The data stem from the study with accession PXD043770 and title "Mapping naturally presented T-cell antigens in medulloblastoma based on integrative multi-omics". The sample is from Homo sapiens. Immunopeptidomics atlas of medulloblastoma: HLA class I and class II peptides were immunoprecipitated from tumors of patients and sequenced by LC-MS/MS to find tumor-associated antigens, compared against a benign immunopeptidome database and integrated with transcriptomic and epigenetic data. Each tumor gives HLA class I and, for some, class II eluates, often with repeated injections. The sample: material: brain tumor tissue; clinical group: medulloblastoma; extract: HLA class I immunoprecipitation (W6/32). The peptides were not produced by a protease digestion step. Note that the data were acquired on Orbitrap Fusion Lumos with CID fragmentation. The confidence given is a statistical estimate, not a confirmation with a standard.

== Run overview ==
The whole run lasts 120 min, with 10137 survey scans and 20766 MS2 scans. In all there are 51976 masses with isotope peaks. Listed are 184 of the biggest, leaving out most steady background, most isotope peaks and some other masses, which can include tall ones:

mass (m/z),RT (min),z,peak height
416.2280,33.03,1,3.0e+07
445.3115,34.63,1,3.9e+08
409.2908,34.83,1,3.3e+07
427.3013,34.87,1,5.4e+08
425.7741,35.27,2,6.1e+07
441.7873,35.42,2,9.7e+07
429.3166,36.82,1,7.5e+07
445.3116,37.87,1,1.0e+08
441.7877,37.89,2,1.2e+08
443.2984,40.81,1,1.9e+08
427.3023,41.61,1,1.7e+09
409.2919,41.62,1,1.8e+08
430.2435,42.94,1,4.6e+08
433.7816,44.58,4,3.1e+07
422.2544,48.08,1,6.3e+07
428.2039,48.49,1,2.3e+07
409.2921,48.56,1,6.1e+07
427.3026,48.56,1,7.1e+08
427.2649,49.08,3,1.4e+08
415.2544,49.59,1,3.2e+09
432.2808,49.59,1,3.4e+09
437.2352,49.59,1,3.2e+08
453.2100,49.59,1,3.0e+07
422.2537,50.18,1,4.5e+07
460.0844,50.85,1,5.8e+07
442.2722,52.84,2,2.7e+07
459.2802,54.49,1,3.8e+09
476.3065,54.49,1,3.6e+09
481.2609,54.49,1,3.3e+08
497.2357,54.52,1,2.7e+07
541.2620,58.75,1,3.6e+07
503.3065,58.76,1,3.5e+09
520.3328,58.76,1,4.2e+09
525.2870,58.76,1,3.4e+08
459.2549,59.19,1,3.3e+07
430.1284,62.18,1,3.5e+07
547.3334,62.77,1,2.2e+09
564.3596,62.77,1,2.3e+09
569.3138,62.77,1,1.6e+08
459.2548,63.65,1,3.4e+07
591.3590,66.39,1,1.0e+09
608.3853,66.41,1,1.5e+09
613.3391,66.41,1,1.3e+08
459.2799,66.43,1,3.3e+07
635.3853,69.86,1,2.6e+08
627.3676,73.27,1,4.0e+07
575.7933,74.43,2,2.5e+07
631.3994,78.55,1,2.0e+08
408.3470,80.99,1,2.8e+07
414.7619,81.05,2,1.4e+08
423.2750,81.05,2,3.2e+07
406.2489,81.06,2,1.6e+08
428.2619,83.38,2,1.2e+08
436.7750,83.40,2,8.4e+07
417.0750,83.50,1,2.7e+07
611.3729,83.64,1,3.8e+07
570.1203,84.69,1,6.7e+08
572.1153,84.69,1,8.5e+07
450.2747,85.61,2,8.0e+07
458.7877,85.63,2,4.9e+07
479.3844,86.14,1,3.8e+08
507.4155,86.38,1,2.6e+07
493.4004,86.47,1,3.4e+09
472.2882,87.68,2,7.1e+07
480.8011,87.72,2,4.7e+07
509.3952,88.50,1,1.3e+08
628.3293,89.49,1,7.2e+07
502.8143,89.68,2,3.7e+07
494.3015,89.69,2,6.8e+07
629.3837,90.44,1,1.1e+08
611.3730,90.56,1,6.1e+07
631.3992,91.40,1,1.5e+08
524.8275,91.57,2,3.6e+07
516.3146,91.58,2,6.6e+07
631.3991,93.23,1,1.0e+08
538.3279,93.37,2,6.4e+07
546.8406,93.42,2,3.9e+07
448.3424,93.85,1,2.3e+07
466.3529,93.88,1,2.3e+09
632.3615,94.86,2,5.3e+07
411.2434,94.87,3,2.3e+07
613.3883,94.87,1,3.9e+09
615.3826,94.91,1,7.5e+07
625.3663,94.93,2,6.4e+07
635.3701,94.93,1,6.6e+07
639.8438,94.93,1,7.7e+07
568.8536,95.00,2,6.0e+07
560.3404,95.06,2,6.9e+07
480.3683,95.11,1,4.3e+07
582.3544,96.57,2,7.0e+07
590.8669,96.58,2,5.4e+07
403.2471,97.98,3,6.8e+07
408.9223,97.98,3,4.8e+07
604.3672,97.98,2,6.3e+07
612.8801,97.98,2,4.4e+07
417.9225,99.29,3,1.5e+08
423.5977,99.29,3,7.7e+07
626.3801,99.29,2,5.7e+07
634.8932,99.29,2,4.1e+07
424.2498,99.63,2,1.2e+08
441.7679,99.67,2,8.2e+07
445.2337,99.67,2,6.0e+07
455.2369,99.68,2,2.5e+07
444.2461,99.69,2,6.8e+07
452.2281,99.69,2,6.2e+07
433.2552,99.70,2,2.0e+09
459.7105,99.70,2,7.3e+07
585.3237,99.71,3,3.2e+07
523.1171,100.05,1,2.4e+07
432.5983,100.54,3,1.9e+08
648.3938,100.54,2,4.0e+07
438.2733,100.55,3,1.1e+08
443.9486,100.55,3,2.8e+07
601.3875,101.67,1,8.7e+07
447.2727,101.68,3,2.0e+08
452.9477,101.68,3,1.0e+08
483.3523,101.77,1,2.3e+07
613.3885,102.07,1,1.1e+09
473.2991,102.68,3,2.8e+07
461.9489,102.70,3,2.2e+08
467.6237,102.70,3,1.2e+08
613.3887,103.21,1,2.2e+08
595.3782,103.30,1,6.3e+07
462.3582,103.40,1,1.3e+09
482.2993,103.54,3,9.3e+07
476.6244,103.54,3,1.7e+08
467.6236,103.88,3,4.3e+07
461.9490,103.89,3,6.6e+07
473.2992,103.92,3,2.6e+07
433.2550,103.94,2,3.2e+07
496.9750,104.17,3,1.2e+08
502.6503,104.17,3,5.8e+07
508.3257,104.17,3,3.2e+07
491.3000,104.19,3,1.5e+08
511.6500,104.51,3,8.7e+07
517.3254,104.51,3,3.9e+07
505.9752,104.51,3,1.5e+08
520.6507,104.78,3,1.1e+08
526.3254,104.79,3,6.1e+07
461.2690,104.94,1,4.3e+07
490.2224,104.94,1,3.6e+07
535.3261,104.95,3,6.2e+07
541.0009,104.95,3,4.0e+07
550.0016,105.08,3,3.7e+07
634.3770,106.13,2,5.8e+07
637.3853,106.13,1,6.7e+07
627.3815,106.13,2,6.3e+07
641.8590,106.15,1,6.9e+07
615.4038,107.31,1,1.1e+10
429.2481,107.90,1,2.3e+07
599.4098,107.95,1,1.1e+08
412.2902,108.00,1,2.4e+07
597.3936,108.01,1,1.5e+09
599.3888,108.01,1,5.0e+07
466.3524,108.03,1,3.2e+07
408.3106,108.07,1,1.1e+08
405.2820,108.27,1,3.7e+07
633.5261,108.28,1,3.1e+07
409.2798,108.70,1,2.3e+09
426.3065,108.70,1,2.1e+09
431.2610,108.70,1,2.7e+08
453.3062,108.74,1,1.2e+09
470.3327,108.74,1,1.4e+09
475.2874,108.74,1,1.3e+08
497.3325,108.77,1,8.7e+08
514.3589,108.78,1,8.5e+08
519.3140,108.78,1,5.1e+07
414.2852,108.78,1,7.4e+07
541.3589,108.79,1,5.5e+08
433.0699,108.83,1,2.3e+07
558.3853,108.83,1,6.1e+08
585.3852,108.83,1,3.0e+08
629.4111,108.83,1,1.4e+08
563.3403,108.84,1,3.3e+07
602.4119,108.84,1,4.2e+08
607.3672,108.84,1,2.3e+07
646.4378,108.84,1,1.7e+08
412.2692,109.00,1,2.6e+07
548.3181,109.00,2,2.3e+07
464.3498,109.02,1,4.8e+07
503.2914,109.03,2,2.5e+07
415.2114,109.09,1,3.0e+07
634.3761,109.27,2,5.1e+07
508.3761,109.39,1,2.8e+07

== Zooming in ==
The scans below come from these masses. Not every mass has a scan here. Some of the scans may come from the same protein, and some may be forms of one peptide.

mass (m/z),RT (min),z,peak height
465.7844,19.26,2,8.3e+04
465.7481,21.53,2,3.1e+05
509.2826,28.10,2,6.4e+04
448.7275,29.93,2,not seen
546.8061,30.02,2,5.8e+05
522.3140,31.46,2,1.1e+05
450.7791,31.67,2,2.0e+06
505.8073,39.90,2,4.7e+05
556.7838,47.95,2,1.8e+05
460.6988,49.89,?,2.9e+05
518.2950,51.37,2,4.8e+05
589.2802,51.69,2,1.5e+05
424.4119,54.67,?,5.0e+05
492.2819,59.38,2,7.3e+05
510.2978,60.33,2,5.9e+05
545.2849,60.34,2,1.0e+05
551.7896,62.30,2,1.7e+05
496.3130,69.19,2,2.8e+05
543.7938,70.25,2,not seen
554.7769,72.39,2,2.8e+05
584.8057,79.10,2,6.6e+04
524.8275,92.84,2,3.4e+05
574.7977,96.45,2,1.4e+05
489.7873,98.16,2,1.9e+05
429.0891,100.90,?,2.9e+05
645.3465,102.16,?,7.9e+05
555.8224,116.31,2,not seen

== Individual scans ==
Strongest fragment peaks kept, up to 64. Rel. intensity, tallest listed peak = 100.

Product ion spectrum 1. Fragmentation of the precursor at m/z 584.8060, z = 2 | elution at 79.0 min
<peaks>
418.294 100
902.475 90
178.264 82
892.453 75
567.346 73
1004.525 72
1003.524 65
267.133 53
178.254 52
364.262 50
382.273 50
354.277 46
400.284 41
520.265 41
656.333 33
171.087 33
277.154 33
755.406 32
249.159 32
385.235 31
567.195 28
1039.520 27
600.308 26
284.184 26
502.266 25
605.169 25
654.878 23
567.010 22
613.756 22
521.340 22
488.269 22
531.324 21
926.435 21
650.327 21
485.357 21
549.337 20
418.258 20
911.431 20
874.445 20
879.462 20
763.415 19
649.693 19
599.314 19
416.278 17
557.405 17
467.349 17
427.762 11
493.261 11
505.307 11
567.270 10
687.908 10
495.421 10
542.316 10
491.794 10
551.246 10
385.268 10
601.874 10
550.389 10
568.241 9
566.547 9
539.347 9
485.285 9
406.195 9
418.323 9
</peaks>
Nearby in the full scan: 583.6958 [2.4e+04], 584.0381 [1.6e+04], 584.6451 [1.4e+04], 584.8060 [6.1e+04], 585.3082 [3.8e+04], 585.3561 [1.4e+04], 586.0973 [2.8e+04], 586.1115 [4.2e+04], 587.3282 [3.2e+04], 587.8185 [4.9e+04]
Matches: {"LYELHVFTF": "99%"}
From: RNA polymerase II subunit A C-terminal domain phosphatase (CTDP1, Q9Y5B0)
Ion assignments: 267.13 is y2; 650.33 is y5; 763.42 is y6; 892.45 is y7; 277.15 is b2; 406.20 is b3; 656.33 is b5; 755.41 is b6; 902.48 is b7; 1003.52 is b8; 502.27 is b8^2; 874.45 is y7-H2O; 493.26 is b8-H2O^2; 249.16 is a2; 1004.53 is b8 isotope

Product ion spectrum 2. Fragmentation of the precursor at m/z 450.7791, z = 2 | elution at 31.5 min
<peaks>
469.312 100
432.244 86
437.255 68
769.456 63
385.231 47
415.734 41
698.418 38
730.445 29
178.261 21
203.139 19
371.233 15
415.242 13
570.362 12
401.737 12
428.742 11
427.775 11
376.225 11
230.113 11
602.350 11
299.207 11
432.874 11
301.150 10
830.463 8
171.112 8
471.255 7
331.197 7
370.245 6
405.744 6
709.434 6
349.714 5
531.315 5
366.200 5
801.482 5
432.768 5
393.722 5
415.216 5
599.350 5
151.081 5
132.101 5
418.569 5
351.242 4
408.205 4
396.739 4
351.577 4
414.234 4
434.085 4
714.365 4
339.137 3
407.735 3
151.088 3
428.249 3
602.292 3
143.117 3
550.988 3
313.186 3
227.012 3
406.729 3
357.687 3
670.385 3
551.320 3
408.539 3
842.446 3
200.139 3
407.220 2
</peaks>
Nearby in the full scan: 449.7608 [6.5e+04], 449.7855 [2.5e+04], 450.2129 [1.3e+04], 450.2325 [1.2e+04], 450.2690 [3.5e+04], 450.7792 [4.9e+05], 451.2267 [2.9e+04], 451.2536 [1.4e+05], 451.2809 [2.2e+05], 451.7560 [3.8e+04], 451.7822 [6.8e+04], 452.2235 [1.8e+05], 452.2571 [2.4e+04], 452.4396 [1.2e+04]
Matches: {"VAKAVTQAL": "99%"}
From: Talin-1 (TLN1, Q9Y490)
Ion assignments: 132.10 is y1; 203.14 is y2; 331.20 is y3; 432.24 is y4; 531.32 is y5; 602.35 is y6; 730.45 is y7; 801.48 is y8; 171.11 is b2; 299.21 is b3; 370.25 is b4; 469.31 is b5; 570.36 is b6; 698.42 is b7; 349.71 is b7^2; 769.46 is b8; 385.23 is b8^2; 313.19 is y3-H2O; 414.23 is y4-H2O; 415.22 is y4-NH3; 376.23 is b8-H2O^2; 143.12 is a2; 200.14 is internal-AK; 230.11 is internal-TQ; 301.15 is internal-TQA

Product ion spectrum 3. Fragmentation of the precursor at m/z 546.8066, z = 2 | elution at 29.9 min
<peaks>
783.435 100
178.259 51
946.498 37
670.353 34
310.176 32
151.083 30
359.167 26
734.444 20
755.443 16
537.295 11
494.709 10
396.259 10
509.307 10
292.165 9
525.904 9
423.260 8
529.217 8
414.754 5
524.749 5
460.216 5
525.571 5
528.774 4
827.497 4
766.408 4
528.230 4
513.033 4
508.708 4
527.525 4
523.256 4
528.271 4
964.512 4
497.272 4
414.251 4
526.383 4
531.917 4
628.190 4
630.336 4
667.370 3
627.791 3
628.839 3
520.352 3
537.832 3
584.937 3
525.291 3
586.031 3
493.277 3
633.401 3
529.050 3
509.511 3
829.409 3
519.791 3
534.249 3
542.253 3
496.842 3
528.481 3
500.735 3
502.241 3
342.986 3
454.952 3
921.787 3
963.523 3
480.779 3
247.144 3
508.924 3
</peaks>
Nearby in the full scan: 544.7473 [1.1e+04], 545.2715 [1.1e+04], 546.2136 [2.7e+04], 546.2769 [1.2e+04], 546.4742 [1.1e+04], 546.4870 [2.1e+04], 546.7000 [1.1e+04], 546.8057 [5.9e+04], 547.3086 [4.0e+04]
Matches: {"RSDTPLIYK": "99%"}
From: Isoleucine--tRNA ligase, cytoplasmic (IARS1, P41252)
Ion assignments: 310.18 is y2; 423.26 is y3; 633.40 is y5; 734.44 is y6; 359.17 is b3; 460.22 is b4; 670.35 is b6; 783.44 is b7; 946.50 is b8; 292.17 is y2-H2O; 766.41 is b7-NH3; 755.44 is a7

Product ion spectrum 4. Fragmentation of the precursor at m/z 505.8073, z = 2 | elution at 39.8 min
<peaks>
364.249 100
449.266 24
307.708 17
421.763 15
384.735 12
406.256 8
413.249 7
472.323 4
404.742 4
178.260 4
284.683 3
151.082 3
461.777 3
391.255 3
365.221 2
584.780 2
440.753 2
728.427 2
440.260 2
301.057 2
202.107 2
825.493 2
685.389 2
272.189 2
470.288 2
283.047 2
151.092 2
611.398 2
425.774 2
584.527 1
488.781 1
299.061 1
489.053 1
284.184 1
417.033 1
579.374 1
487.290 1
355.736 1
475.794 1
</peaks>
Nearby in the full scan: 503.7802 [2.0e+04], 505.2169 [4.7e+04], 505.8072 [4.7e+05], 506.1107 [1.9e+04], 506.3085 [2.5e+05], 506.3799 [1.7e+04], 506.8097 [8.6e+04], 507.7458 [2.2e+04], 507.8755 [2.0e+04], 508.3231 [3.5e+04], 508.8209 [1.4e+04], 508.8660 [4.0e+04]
Matches: {"APDVRLRAL": "99%"}
From: Talin-1 (TLN1, Q9Y490)
Ion assignments: 472.32 is y4; 364.25 is y6^2; 421.76 is y7^2; 470.29 is y8^2; 404.74 is b7^2; 440.26 is b8^2; 611.40 is y5-NH3; 355.74 is y6-NH3^2; 825.49 is y7-NH3; 413.25 is y7-NH3^2; 461.78 is y8-NH3^2

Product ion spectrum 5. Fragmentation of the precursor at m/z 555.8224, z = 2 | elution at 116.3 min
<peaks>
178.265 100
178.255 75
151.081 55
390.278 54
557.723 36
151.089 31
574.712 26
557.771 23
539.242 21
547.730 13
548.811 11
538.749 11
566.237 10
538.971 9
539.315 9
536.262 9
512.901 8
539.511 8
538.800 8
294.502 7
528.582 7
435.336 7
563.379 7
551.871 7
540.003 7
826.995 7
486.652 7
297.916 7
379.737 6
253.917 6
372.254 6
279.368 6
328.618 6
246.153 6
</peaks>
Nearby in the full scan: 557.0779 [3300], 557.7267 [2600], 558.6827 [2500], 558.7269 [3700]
Matches: none found

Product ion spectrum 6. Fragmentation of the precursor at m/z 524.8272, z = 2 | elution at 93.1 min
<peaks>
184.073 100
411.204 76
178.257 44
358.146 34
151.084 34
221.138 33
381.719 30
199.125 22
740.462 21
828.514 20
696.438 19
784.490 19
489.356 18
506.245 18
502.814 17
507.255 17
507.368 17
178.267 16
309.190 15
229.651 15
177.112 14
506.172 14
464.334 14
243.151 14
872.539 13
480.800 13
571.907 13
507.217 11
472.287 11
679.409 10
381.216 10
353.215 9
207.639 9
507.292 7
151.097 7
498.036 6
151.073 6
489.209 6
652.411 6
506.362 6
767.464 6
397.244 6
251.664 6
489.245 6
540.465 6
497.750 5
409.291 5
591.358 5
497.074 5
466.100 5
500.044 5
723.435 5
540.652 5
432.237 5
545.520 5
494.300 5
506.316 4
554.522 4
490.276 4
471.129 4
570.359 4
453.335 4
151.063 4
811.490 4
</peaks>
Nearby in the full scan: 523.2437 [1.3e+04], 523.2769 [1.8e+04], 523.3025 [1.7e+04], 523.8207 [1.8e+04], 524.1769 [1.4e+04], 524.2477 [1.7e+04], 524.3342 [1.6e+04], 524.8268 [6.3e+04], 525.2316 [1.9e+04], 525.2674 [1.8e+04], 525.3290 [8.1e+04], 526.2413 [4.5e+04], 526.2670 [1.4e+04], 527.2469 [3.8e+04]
Matches: no confident match

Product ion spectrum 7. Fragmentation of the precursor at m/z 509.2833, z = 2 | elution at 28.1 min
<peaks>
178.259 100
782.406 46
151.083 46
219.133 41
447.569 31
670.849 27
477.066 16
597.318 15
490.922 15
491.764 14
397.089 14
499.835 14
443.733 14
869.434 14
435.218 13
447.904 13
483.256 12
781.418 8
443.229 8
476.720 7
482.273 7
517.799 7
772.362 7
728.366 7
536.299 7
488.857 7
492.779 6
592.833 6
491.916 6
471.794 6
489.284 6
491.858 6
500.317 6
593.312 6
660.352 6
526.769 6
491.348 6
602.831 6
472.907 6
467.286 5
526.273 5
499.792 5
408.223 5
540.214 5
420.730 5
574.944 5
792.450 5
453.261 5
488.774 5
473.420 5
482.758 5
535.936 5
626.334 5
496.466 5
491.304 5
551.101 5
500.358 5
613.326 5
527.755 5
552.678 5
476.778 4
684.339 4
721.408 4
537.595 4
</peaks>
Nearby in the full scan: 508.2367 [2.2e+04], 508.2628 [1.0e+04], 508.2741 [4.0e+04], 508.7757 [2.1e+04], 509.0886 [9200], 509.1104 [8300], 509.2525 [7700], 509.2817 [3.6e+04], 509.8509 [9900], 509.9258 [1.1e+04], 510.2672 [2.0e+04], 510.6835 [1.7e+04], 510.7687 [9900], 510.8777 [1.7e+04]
Matches: {"QPAKTSSVSL": "99%"}
From: Zinc finger CCCH-type antiviral protein 1 (ZC3HAV1, Q7Z2W4)
Ion assignments: 219.13 is y2; 593.31 is y6; 721.41 is y7; 792.45 is y8; 613.33 is b6; 443.73 is b9^2; 408.22 is b4-NH3; 781.42 is b8-H2O; 782.41 is b8-NH3; 869.43 is b9-NH3; 435.22 is b9-NH3^2

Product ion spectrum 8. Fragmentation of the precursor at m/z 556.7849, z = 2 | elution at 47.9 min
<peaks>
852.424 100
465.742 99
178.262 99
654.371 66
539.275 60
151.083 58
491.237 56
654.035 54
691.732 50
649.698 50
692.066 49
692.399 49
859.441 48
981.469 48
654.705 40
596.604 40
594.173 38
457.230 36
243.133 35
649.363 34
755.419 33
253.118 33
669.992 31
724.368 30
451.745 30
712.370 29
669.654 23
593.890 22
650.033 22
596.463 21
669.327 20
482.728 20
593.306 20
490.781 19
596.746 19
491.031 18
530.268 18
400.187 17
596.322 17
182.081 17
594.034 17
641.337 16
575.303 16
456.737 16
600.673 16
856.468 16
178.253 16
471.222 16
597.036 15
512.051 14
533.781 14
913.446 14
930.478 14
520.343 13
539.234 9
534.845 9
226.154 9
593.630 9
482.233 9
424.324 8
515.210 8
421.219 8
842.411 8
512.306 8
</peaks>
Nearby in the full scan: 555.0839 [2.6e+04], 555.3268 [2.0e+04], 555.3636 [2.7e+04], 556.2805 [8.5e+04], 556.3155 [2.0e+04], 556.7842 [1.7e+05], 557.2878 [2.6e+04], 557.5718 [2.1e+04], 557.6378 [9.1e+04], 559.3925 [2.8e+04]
Matches: {"KPYTSFQEL": "95%"}
From: Prostaglandin G/H synthase 1 (PTGS1, P23219)
Ion assignments: 226.15 is b2; 724.37 is b6; 852.42 is b7; 981.47 is b8; 491.24 is b8^2; 243.13 is y2-H2O; 482.23 is b8-H2O^2; 482.73 is b8-NH3^2
Probable co-eluting peptide: QRQDIAFAY, 2+, precursor 556.28. Ions: 182.08 is y1; 253.12 is y2; 400.19 is y3; 471.22 is y4; 641.34 is b5; 712.37 is b6; 859.44 is b7; 930.48 is b8

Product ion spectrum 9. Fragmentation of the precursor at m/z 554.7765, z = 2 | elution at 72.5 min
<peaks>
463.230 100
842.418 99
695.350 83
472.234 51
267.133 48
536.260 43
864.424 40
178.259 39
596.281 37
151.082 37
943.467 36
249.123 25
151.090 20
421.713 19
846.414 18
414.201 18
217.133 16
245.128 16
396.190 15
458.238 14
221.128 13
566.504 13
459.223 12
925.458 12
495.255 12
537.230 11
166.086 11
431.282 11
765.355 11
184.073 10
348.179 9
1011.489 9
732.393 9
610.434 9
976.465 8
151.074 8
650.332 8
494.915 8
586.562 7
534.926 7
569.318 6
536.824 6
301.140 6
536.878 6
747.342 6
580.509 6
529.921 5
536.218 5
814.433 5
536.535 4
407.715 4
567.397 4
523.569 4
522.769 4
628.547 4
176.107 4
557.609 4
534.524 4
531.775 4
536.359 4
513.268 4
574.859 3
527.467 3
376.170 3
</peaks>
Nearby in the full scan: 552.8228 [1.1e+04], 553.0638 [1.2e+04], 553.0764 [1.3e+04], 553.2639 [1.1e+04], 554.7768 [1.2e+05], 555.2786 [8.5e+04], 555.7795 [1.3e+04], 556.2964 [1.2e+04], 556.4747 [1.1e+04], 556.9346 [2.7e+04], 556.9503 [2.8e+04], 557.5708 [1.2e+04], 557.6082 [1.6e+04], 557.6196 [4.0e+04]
Matches: {"PFVDHVFTF": "99%"}
From: Ribosome biogenesis protein BRX1 homolog (BRIX1, Q8TDN6)
Ion assignments: 166.09 is y1; 267.13 is y2; 414.20 is y3; 513.27 is y4; 650.33 is y5; 765.36 is y6; 864.42 is y7; 1011.49 is y8; 245.13 is b2; 459.22 is b4; 596.28 is b5; 695.35 is b6; 348.18 is b6^2; 842.42 is b7; 421.71 is b7^2; 943.47 is b8; 472.23 is b8^2; 249.12 is y2-H2O; 396.19 is y3-H2O; 495.26 is y4-H2O; 747.34 is y6-H2O; 846.41 is y7-H2O; 925.46 is b8-H2O; 463.23 is b8-H2O^2; 217.13 is a2

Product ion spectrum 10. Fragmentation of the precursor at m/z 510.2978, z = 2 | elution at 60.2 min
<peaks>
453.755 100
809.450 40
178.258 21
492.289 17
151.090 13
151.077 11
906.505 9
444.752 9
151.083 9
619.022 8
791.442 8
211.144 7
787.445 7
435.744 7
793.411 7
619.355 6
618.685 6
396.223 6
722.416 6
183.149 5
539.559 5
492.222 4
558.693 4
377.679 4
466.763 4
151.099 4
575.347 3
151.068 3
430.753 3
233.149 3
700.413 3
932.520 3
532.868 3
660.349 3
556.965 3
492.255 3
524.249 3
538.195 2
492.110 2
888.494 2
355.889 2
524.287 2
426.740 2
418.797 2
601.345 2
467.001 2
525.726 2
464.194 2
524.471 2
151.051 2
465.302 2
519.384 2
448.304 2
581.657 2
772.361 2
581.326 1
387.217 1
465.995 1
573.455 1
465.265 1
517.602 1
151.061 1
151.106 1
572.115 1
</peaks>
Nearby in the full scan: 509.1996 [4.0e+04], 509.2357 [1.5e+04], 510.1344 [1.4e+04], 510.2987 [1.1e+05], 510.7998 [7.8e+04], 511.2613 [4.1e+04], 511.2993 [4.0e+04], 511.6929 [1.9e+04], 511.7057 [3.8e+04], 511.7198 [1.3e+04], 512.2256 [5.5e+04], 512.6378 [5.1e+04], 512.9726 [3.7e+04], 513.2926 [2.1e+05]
Matches: {"LPSFRVSTL": "99%"}
From: Microtubule-associated serine/threonine-protein kinase 4 (MAST4, O15021)
Ion assignments: 233.15 is y2; 575.35 is y5; 722.42 is y6; 809.45 is y7; 906.51 is y8; 453.76 is y8^2; 211.14 is b2; 601.35 is b5; 700.41 is b6; 787.45 is b7; 888.49 is b8; 444.75 is b8^2; 791.44 is y7-H2O; 396.22 is y7-H2O^2; 435.74 is b8-H2O^2; 183.15 is a2

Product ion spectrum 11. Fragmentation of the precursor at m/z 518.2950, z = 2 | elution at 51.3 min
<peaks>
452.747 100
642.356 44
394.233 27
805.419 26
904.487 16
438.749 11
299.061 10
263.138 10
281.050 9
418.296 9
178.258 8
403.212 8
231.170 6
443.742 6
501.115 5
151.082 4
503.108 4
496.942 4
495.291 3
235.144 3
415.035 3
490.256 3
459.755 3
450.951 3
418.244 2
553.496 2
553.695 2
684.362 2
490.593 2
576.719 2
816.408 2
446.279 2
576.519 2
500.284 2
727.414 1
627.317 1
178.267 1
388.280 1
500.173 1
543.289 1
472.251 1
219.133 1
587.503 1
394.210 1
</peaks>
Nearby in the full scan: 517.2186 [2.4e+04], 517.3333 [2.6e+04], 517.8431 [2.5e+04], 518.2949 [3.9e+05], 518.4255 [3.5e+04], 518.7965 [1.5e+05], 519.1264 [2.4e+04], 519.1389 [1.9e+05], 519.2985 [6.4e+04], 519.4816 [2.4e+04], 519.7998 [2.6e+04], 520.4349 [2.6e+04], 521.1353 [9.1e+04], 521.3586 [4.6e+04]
Matches: {"SRVEAVYVL": "99%"}
From: Protein-arginine deiminase type-2 (PADI2, Q9Y2J8)
Ion assignments: 231.17 is y2; 394.23 is y3; 472.25 is b4; 543.29 is b5; 642.36 is b6; 805.42 is b7; 403.21 is b7^2; 904.49 is b8; 452.75 is b8^2; 394.21 is b7-H2O^2; 443.74 is b8-H2O^2; 235.14 is internal-VY-CO; 263.14 is internal-VY

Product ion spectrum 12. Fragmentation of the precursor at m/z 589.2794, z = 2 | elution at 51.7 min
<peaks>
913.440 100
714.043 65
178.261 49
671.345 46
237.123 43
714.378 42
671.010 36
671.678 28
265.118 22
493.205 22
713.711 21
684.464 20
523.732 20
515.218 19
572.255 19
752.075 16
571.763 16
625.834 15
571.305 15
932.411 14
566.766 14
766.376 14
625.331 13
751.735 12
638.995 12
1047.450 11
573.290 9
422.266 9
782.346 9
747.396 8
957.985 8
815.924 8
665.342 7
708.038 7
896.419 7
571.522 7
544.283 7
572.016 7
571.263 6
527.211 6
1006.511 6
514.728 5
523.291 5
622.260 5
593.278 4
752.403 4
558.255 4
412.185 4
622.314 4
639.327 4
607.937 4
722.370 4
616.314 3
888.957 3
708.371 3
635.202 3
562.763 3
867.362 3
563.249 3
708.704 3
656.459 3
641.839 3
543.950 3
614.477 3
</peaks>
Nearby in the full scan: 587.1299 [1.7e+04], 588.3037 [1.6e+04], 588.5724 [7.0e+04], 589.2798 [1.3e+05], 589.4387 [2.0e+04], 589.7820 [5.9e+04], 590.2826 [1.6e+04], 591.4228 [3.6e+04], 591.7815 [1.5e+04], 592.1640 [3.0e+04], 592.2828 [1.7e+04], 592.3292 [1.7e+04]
Matches: {"TYFDKNYNL": "99%"}
From: Dedicator of cytokinesis protein 7 (DOCK7, Q96N67)
Ion assignments: 766.38 is y6; 913.44 is y7; 265.12 is b2; 412.19 is b3; 527.21 is b4; 932.41 is b7; 523.73 is b8^2; 896.42 is y7-NH3; 514.73 is b8-H2O^2; 515.22 is b8-NH3^2; 237.12 is a2

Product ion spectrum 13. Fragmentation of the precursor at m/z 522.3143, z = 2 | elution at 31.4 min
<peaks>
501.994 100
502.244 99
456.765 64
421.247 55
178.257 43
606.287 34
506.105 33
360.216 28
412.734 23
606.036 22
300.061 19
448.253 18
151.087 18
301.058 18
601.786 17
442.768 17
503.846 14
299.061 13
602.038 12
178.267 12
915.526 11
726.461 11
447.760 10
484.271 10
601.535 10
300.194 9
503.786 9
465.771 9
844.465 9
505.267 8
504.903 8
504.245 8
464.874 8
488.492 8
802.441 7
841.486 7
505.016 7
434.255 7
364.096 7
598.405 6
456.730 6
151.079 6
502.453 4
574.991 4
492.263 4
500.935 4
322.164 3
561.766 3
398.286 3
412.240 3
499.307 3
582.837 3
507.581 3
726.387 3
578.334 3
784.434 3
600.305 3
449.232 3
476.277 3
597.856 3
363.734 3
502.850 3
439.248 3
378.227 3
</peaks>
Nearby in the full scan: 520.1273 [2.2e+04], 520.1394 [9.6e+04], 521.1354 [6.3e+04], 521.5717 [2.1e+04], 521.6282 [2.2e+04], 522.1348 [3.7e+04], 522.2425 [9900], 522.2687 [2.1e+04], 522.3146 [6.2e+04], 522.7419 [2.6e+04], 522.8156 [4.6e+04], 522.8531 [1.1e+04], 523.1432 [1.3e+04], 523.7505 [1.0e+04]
Matches: {"KIRTVQDAL": "99%"}
From: Ubiquitin carboxyl-terminal hydrolase 10 (USP10, Q14694)
Ion assignments: 802.44 is y7; 915.53 is y8; 398.29 is b3; 598.41 is b5; 726.46 is b6; 363.73 is b6^2; 841.49 is b7; 421.25 is b7^2; 456.77 is b8^2; 784.43 is y7-H2O; 412.24 is b7-H2O^2; 412.73 is b7-NH3^2; 447.76 is b8-H2O^2; 448.25 is b8-NH3^2

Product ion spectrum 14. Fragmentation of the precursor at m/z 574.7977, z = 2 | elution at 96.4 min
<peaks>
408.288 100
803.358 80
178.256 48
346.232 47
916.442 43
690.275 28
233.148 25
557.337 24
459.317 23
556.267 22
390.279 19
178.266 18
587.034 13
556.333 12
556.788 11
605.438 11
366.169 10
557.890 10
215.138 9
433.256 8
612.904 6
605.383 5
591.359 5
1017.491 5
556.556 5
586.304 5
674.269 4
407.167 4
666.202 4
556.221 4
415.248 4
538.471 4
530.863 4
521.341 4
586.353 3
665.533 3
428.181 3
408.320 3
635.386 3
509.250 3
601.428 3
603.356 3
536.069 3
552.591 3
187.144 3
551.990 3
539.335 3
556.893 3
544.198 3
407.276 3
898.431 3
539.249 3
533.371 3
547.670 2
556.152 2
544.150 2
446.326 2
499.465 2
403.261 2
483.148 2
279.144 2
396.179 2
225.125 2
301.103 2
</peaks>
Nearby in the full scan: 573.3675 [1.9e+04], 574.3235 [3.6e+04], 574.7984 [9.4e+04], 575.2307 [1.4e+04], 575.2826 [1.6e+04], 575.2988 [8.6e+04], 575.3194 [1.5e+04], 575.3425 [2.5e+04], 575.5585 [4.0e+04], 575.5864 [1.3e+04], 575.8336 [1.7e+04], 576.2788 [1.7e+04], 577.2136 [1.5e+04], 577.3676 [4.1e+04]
Matches: {"YYTDFLITL": "99%"}
From: Epsilon-sarcoglycan (SGCE, O43556)
Ion assignments: 233.15 is y2; 346.23 is y3; 459.32 is y4; 428.18 is b3; 690.28 is b5; 803.36 is b6; 916.44 is b7; 1017.49 is b8; 215.14 is y2-H2O; 898.43 is b7-H2O

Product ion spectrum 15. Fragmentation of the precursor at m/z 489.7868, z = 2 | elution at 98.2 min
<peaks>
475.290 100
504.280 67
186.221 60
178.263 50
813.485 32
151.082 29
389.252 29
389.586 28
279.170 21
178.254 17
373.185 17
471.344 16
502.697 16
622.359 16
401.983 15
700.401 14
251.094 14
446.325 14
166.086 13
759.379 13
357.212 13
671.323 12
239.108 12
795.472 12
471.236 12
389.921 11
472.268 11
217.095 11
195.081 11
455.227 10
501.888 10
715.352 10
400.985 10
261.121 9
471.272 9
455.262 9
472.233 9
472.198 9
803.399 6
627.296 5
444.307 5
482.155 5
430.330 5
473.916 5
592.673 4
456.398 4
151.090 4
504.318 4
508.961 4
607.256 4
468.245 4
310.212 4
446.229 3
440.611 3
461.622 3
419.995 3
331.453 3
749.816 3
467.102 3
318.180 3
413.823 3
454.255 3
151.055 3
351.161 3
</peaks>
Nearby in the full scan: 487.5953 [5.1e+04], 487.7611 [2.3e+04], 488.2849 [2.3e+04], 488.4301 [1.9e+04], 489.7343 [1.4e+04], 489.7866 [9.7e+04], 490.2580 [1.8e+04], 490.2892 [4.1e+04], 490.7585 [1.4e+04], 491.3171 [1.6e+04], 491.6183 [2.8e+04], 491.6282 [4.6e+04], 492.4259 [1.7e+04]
Matches: {"AALTFPVLF": "99%"}
From: CTD small phosphatase-like protein 2 (CTDSPL2, Q05D32)
Ion assignments: 166.09 is y1; 279.17 is y2; 475.29 is y4; 622.36 is y5; 357.21 is b4; 504.28 is b5; 700.40 is b7; 813.49 is b8; 795.47 is b8-H2O; 310.21 is internal-PVL

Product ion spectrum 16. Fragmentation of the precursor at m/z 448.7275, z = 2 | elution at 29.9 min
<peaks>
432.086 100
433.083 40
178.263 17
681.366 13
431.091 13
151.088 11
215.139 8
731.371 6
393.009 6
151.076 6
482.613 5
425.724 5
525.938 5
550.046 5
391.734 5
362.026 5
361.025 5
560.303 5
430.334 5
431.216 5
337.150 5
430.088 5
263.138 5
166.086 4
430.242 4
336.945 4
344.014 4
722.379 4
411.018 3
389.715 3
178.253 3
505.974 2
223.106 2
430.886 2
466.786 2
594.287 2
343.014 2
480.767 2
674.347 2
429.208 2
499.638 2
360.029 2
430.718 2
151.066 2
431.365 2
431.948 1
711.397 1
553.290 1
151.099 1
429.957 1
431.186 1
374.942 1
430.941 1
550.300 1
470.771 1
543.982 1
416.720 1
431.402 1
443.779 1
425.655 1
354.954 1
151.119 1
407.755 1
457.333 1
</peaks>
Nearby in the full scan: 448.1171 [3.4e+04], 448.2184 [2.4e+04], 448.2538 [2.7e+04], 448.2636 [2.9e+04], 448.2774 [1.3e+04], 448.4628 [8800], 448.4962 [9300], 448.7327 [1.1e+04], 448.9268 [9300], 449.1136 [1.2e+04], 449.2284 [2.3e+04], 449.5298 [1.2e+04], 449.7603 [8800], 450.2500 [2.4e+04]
Matches: {"SSKGSLGGGF": "90%"}
From: Keratin, type I cytoskeletal 10 (KRT10, P13645) (or a close relative), a common contaminant
Ion assignments: 166.09 is y1; 223.11 is y2; 337.15 is y4; 594.29 is y7; 722.38 is y8; 560.30 is b6; 674.35 is b8; 731.37 is b9; 429.21 is b5-H2O

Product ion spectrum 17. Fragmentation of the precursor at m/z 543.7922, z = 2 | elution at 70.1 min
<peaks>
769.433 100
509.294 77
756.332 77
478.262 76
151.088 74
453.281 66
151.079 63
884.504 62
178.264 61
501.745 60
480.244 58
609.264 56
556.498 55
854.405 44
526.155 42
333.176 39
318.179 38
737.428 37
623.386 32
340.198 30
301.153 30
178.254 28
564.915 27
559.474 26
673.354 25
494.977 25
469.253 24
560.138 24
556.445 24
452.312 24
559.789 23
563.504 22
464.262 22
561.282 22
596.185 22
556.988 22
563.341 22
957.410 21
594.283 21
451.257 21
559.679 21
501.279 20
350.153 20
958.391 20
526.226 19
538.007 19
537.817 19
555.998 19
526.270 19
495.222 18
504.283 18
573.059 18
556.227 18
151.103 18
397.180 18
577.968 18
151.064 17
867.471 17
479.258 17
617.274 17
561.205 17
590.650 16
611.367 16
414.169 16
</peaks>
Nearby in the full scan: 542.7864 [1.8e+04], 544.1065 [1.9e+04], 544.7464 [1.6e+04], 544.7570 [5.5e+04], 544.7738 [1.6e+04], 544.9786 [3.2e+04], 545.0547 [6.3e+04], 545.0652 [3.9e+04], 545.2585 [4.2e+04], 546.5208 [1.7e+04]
Matches: {"MAFNGIIHAL": "99%"}
From: Stabilin-1 (STAB1, Q9NY15)
Ion assignments: 340.20 is y3; 453.28 is y4; 623.39 is y6; 737.43 is y7; 884.50 is y8; 350.15 is b3; 867.47 is y8-NH3; 617.27 is b6-NH3
Probable co-eluting peptide: AYPYNFSNL, 2+, precursor 544.76. Ions: 333.18 is y3; 480.24 is y4; 495.22 is b4; 594.28 is y5; 609.26 is b5; 756.33 is b6; 854.41 is y7; 957.41 is b8

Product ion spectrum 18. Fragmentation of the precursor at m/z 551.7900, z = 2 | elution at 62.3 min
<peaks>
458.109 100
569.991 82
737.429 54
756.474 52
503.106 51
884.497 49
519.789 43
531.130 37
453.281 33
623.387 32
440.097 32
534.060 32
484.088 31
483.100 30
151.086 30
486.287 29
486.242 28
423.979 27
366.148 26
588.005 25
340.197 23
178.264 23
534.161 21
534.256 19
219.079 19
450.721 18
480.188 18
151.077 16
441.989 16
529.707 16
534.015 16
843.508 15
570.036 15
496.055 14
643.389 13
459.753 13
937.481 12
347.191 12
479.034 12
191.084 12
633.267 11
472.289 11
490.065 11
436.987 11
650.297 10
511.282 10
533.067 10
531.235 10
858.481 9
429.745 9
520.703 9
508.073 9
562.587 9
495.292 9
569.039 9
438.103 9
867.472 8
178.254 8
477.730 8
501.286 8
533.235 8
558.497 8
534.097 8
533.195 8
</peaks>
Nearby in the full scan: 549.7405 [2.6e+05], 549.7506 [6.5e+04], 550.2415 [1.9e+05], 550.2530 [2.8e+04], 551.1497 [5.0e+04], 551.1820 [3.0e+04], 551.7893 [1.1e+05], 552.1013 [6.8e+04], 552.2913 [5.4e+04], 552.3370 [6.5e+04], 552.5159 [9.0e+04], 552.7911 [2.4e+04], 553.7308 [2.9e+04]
Relative to scan 17, the neutral mass is about 16.00 Da heavier. The peaks in common include scan 17's y3, y4, y6, y7 and y8. Shifted by that mass: that scan's b3 to 366.15.
Matches: {"M(ox)AFNGIIHAL": "99%"}
From: Stabilin-1 (STAB1, Q9NY15)
Ion assignments: 340.20 is y3; 453.28 is y4; 623.39 is y6; 737.43 is y7; 884.50 is y8; 219.08 is b2; 366.15 is b3; 480.19 is b4; 650.30 is b6; 450.72 is b8^2; 486.24 is b9^2; 867.47 is y8-NH3; 633.27 is b6-NH3; 477.73 is b9-NH3^2; 191.08 is a2; 519.79 is precursor-CH4SO^2
Probable co-eluting peptide: IPRYIISQL, 2+, precursor 551.83. Ions: 347.19 is y3; 643.39 is b5; 756.47 is b6; 843.51 is b7

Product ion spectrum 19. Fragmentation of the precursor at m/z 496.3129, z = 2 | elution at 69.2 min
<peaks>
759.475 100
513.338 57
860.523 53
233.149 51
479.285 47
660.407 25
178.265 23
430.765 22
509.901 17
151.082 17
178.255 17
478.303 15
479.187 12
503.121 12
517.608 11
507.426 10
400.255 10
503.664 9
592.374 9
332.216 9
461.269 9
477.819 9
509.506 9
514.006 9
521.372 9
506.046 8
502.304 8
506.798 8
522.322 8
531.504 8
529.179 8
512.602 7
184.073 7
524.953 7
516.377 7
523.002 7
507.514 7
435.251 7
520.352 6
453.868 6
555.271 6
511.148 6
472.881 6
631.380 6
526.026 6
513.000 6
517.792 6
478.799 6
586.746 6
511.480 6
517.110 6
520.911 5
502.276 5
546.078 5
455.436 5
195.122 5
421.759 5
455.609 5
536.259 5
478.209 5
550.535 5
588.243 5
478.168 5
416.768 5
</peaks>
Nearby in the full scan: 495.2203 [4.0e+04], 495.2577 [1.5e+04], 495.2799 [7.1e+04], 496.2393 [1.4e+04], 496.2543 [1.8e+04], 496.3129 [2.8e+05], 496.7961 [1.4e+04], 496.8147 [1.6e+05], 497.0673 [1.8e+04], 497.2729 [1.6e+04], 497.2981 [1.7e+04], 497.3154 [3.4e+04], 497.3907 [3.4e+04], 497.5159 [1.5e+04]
Matches: {"KASIIFVTL": "99%"}
From: Translocating chain-associated membrane protein 1 (TRAM1, Q15629)
Ion assignments: 233.15 is y2; 332.22 is y3; 479.29 is y4; 592.37 is y5; 400.26 is b4; 513.34 is b5; 660.41 is b6; 759.48 is b7; 860.52 is b8; 430.77 is b8^2; 421.76 is b8-H2O^2

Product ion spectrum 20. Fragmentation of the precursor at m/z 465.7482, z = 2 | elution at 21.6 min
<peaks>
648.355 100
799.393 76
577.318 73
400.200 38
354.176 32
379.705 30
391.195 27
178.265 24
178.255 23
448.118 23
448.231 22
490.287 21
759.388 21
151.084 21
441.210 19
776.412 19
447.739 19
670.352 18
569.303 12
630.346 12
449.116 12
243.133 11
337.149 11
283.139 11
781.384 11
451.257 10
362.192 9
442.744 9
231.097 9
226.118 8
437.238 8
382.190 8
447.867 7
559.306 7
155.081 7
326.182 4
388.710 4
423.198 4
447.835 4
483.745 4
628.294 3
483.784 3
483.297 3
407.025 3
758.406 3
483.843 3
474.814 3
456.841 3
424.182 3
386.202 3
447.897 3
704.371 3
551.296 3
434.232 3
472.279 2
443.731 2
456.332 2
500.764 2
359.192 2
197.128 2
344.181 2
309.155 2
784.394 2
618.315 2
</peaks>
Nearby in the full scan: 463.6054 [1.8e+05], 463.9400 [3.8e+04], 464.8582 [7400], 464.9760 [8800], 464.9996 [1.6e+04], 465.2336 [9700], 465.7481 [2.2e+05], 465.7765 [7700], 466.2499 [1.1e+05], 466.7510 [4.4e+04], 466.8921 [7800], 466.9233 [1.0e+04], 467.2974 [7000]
Matches: {"GPQASKTEL": "99%"}
From: Microtubule-associated serine/threonine-protein kinase 4 (MAST4, O15021)
Ion assignments: 362.19 is y3; 490.29 is y4; 577.32 is y5; 648.36 is y6; 776.41 is y7; 388.71 is y7^2; 437.24 is y8^2; 155.08 is b2; 283.14 is b3; 354.18 is b4; 441.21 is b5; 569.30 is b6; 670.35 is b7; 799.39 is b8; 400.20 is b8^2; 243.13 is y2-H2O; 344.18 is y3-H2O; 472.28 is y4-H2O; 559.31 is y5-H2O; 630.35 is y6-H2O; 758.41 is y7-H2O; 759.39 is y7-NH3; 379.71 is y7-H2O^2; 337.15 is b4-NH3; 423.20 is b5-H2O; 424.18 is b5-NH3; 551.30 is b6-H2O; 781.38 is b8-H2O; 391.20 is b8-H2O^2; 326.18 is a4; 226.12 is internal-PQ; 231.10 is internal-TE; 359.19 is internal-KTE

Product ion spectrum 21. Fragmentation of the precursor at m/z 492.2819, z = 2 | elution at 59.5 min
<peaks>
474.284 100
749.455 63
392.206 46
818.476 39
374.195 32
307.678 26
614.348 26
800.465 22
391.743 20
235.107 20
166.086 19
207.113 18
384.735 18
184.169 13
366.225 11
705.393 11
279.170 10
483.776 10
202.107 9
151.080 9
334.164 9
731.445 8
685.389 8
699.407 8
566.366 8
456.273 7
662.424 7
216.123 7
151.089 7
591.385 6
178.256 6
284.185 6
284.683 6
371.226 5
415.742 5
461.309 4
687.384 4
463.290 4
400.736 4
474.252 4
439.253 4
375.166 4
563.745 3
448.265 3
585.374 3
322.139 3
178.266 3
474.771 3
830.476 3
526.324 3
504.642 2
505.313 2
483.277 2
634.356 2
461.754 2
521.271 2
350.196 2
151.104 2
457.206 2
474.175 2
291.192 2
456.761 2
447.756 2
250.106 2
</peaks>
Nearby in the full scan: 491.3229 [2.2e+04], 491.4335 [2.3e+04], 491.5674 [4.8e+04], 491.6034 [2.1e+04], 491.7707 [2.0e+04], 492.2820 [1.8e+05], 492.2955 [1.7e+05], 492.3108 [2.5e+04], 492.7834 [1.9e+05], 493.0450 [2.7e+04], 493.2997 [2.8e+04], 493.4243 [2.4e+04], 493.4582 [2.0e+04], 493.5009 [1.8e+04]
Matches: {"AYSAKIALF": "99%"}
From: Dihydropyrimidine dehydrogenase [NADP(+)] (DPYD, Q12882)
Ion assignments: 166.09 is y1; 279.17 is y2; 463.29 is y4; 591.39 is y5; 662.42 is y6; 749.46 is y7; 456.76 is y8^2; 235.11 is b2; 322.14 is b3; 521.27 is b5; 634.36 is b6; 705.39 is b7; 818.48 is b8; 731.45 is y7-H2O; 366.23 is y7-H2O^2; 447.76 is y8-H2O^2; 375.17 is b4-H2O; 687.38 is b7-H2O; 800.47 is b8-H2O; 400.74 is b8-H2O^2; 207.11 is a2; 483.28 is precursor-H2O^2

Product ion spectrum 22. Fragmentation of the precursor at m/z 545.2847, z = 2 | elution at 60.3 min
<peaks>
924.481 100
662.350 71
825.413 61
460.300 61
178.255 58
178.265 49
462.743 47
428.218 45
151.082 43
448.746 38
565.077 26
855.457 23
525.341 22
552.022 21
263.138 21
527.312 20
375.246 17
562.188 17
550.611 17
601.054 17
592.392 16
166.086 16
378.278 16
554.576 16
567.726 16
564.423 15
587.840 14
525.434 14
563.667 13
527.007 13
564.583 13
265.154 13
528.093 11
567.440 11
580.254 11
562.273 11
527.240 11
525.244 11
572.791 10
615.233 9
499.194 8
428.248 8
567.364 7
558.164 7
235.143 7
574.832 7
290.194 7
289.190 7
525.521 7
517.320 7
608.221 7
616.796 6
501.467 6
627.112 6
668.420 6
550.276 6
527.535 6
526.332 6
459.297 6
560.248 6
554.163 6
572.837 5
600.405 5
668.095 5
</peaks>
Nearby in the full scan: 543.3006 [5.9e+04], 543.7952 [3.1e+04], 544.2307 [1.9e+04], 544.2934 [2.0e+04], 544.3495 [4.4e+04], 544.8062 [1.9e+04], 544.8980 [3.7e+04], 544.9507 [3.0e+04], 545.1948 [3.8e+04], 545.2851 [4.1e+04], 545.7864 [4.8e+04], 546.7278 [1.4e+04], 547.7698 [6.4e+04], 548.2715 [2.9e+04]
Matches: {"AYKDAIYVF": "99%"}
From: Leucine-zipper-like transcriptional regulator 1 (LZTR1, Q8N653)
Ion assignments: 166.09 is y1; 265.15 is y2; 428.22 is y3; 855.46 is y7; 662.35 is b6; 825.41 is b7; 924.48 is b8; 462.74 is b8^2; 428.25 is internal-KDAI

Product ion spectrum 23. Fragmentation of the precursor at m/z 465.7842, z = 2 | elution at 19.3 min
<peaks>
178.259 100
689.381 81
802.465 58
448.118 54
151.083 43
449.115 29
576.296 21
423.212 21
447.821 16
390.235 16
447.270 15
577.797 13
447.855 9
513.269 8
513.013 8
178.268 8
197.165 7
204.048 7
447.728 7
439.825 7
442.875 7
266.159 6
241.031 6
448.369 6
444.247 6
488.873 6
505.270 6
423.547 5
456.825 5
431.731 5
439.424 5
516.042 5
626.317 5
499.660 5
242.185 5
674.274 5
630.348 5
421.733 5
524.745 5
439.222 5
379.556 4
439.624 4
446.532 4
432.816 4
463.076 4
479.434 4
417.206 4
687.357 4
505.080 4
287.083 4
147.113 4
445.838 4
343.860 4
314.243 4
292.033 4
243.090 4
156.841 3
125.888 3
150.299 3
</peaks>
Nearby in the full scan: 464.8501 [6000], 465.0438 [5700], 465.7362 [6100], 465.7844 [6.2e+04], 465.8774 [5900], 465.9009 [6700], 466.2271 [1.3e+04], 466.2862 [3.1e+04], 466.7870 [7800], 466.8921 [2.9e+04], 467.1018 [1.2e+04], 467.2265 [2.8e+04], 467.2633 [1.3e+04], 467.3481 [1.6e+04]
Matches: {"KILADATAK": "98%"}
From: Talin-1 (TLN1, Q9Y490)
Ion assignments: 147.11 is y1; 390.24 is y4; 576.30 is y6; 689.38 is y7; 802.47 is y8; 242.19 is b2

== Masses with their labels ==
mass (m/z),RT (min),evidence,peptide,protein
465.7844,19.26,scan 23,KILADATAK,TLN1
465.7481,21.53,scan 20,GPQASKTEL,MAST4
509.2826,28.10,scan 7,QPAKTSSVSL,ZC3HAV1
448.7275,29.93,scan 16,SSKGSLGGGF,"KRT10 (or a close relative), a contaminant"
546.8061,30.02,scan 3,RSDTPLIYK,IARS1
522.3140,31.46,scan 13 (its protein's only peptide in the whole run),KIRTVQDAL,USP10 (rests on one peptide)
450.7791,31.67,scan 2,VAKAVTQAL,TLN1
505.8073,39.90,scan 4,APDVRLRAL,TLN1
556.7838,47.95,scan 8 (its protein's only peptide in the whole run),KPYTSFQEL,PTGS1 (rests on one peptide)
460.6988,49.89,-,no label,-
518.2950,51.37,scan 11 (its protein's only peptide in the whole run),SRVEAVYVL,PADI2 (rests on one peptide)
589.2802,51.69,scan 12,TYFDKNYNL,DOCK7
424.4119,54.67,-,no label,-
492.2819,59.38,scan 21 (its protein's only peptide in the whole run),AYSAKIALF,DPYD (rests on one peptide)
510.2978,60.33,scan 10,LPSFRVSTL,MAST4
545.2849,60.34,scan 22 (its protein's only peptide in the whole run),AYKDAIYVF,LZTR1 (rests on one peptide)
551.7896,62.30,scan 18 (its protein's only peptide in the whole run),M(ox)AFNGIIHAL,STAB1 (rests on one peptide)
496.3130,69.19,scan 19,KASIIFVTL,TRAM1
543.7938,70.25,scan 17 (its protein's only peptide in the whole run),MAFNGIIHAL,STAB1 (rests on one peptide)
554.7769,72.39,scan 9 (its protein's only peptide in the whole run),PFVDHVFTF,BRIX1 (rests on one peptide)
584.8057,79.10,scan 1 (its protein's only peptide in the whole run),LYELHVFTF,CTDP1 (rests on one peptide)
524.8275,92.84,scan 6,no label,-
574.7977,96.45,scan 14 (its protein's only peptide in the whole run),YYTDFLITL,SGCE (rests on one peptide)
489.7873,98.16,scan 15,AALTFPVLF,CTDSPL2
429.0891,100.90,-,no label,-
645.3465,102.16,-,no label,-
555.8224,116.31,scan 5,no label,-

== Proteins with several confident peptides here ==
- Scans 2, 4 and 23: 3 peptides of Talin-1 (TLN1, Q9Y490). These scans cover residues 861-869, 1188-1196 and 2229-2237 of its 2541 residues.
- Scans 10 and 20: 2 peptides of Microtubule-associated serine/threonine-protein kinase 4 (MAST4, O15021). These scans cover residues 1812-1820 and 2521-2529 of its 2623 residues.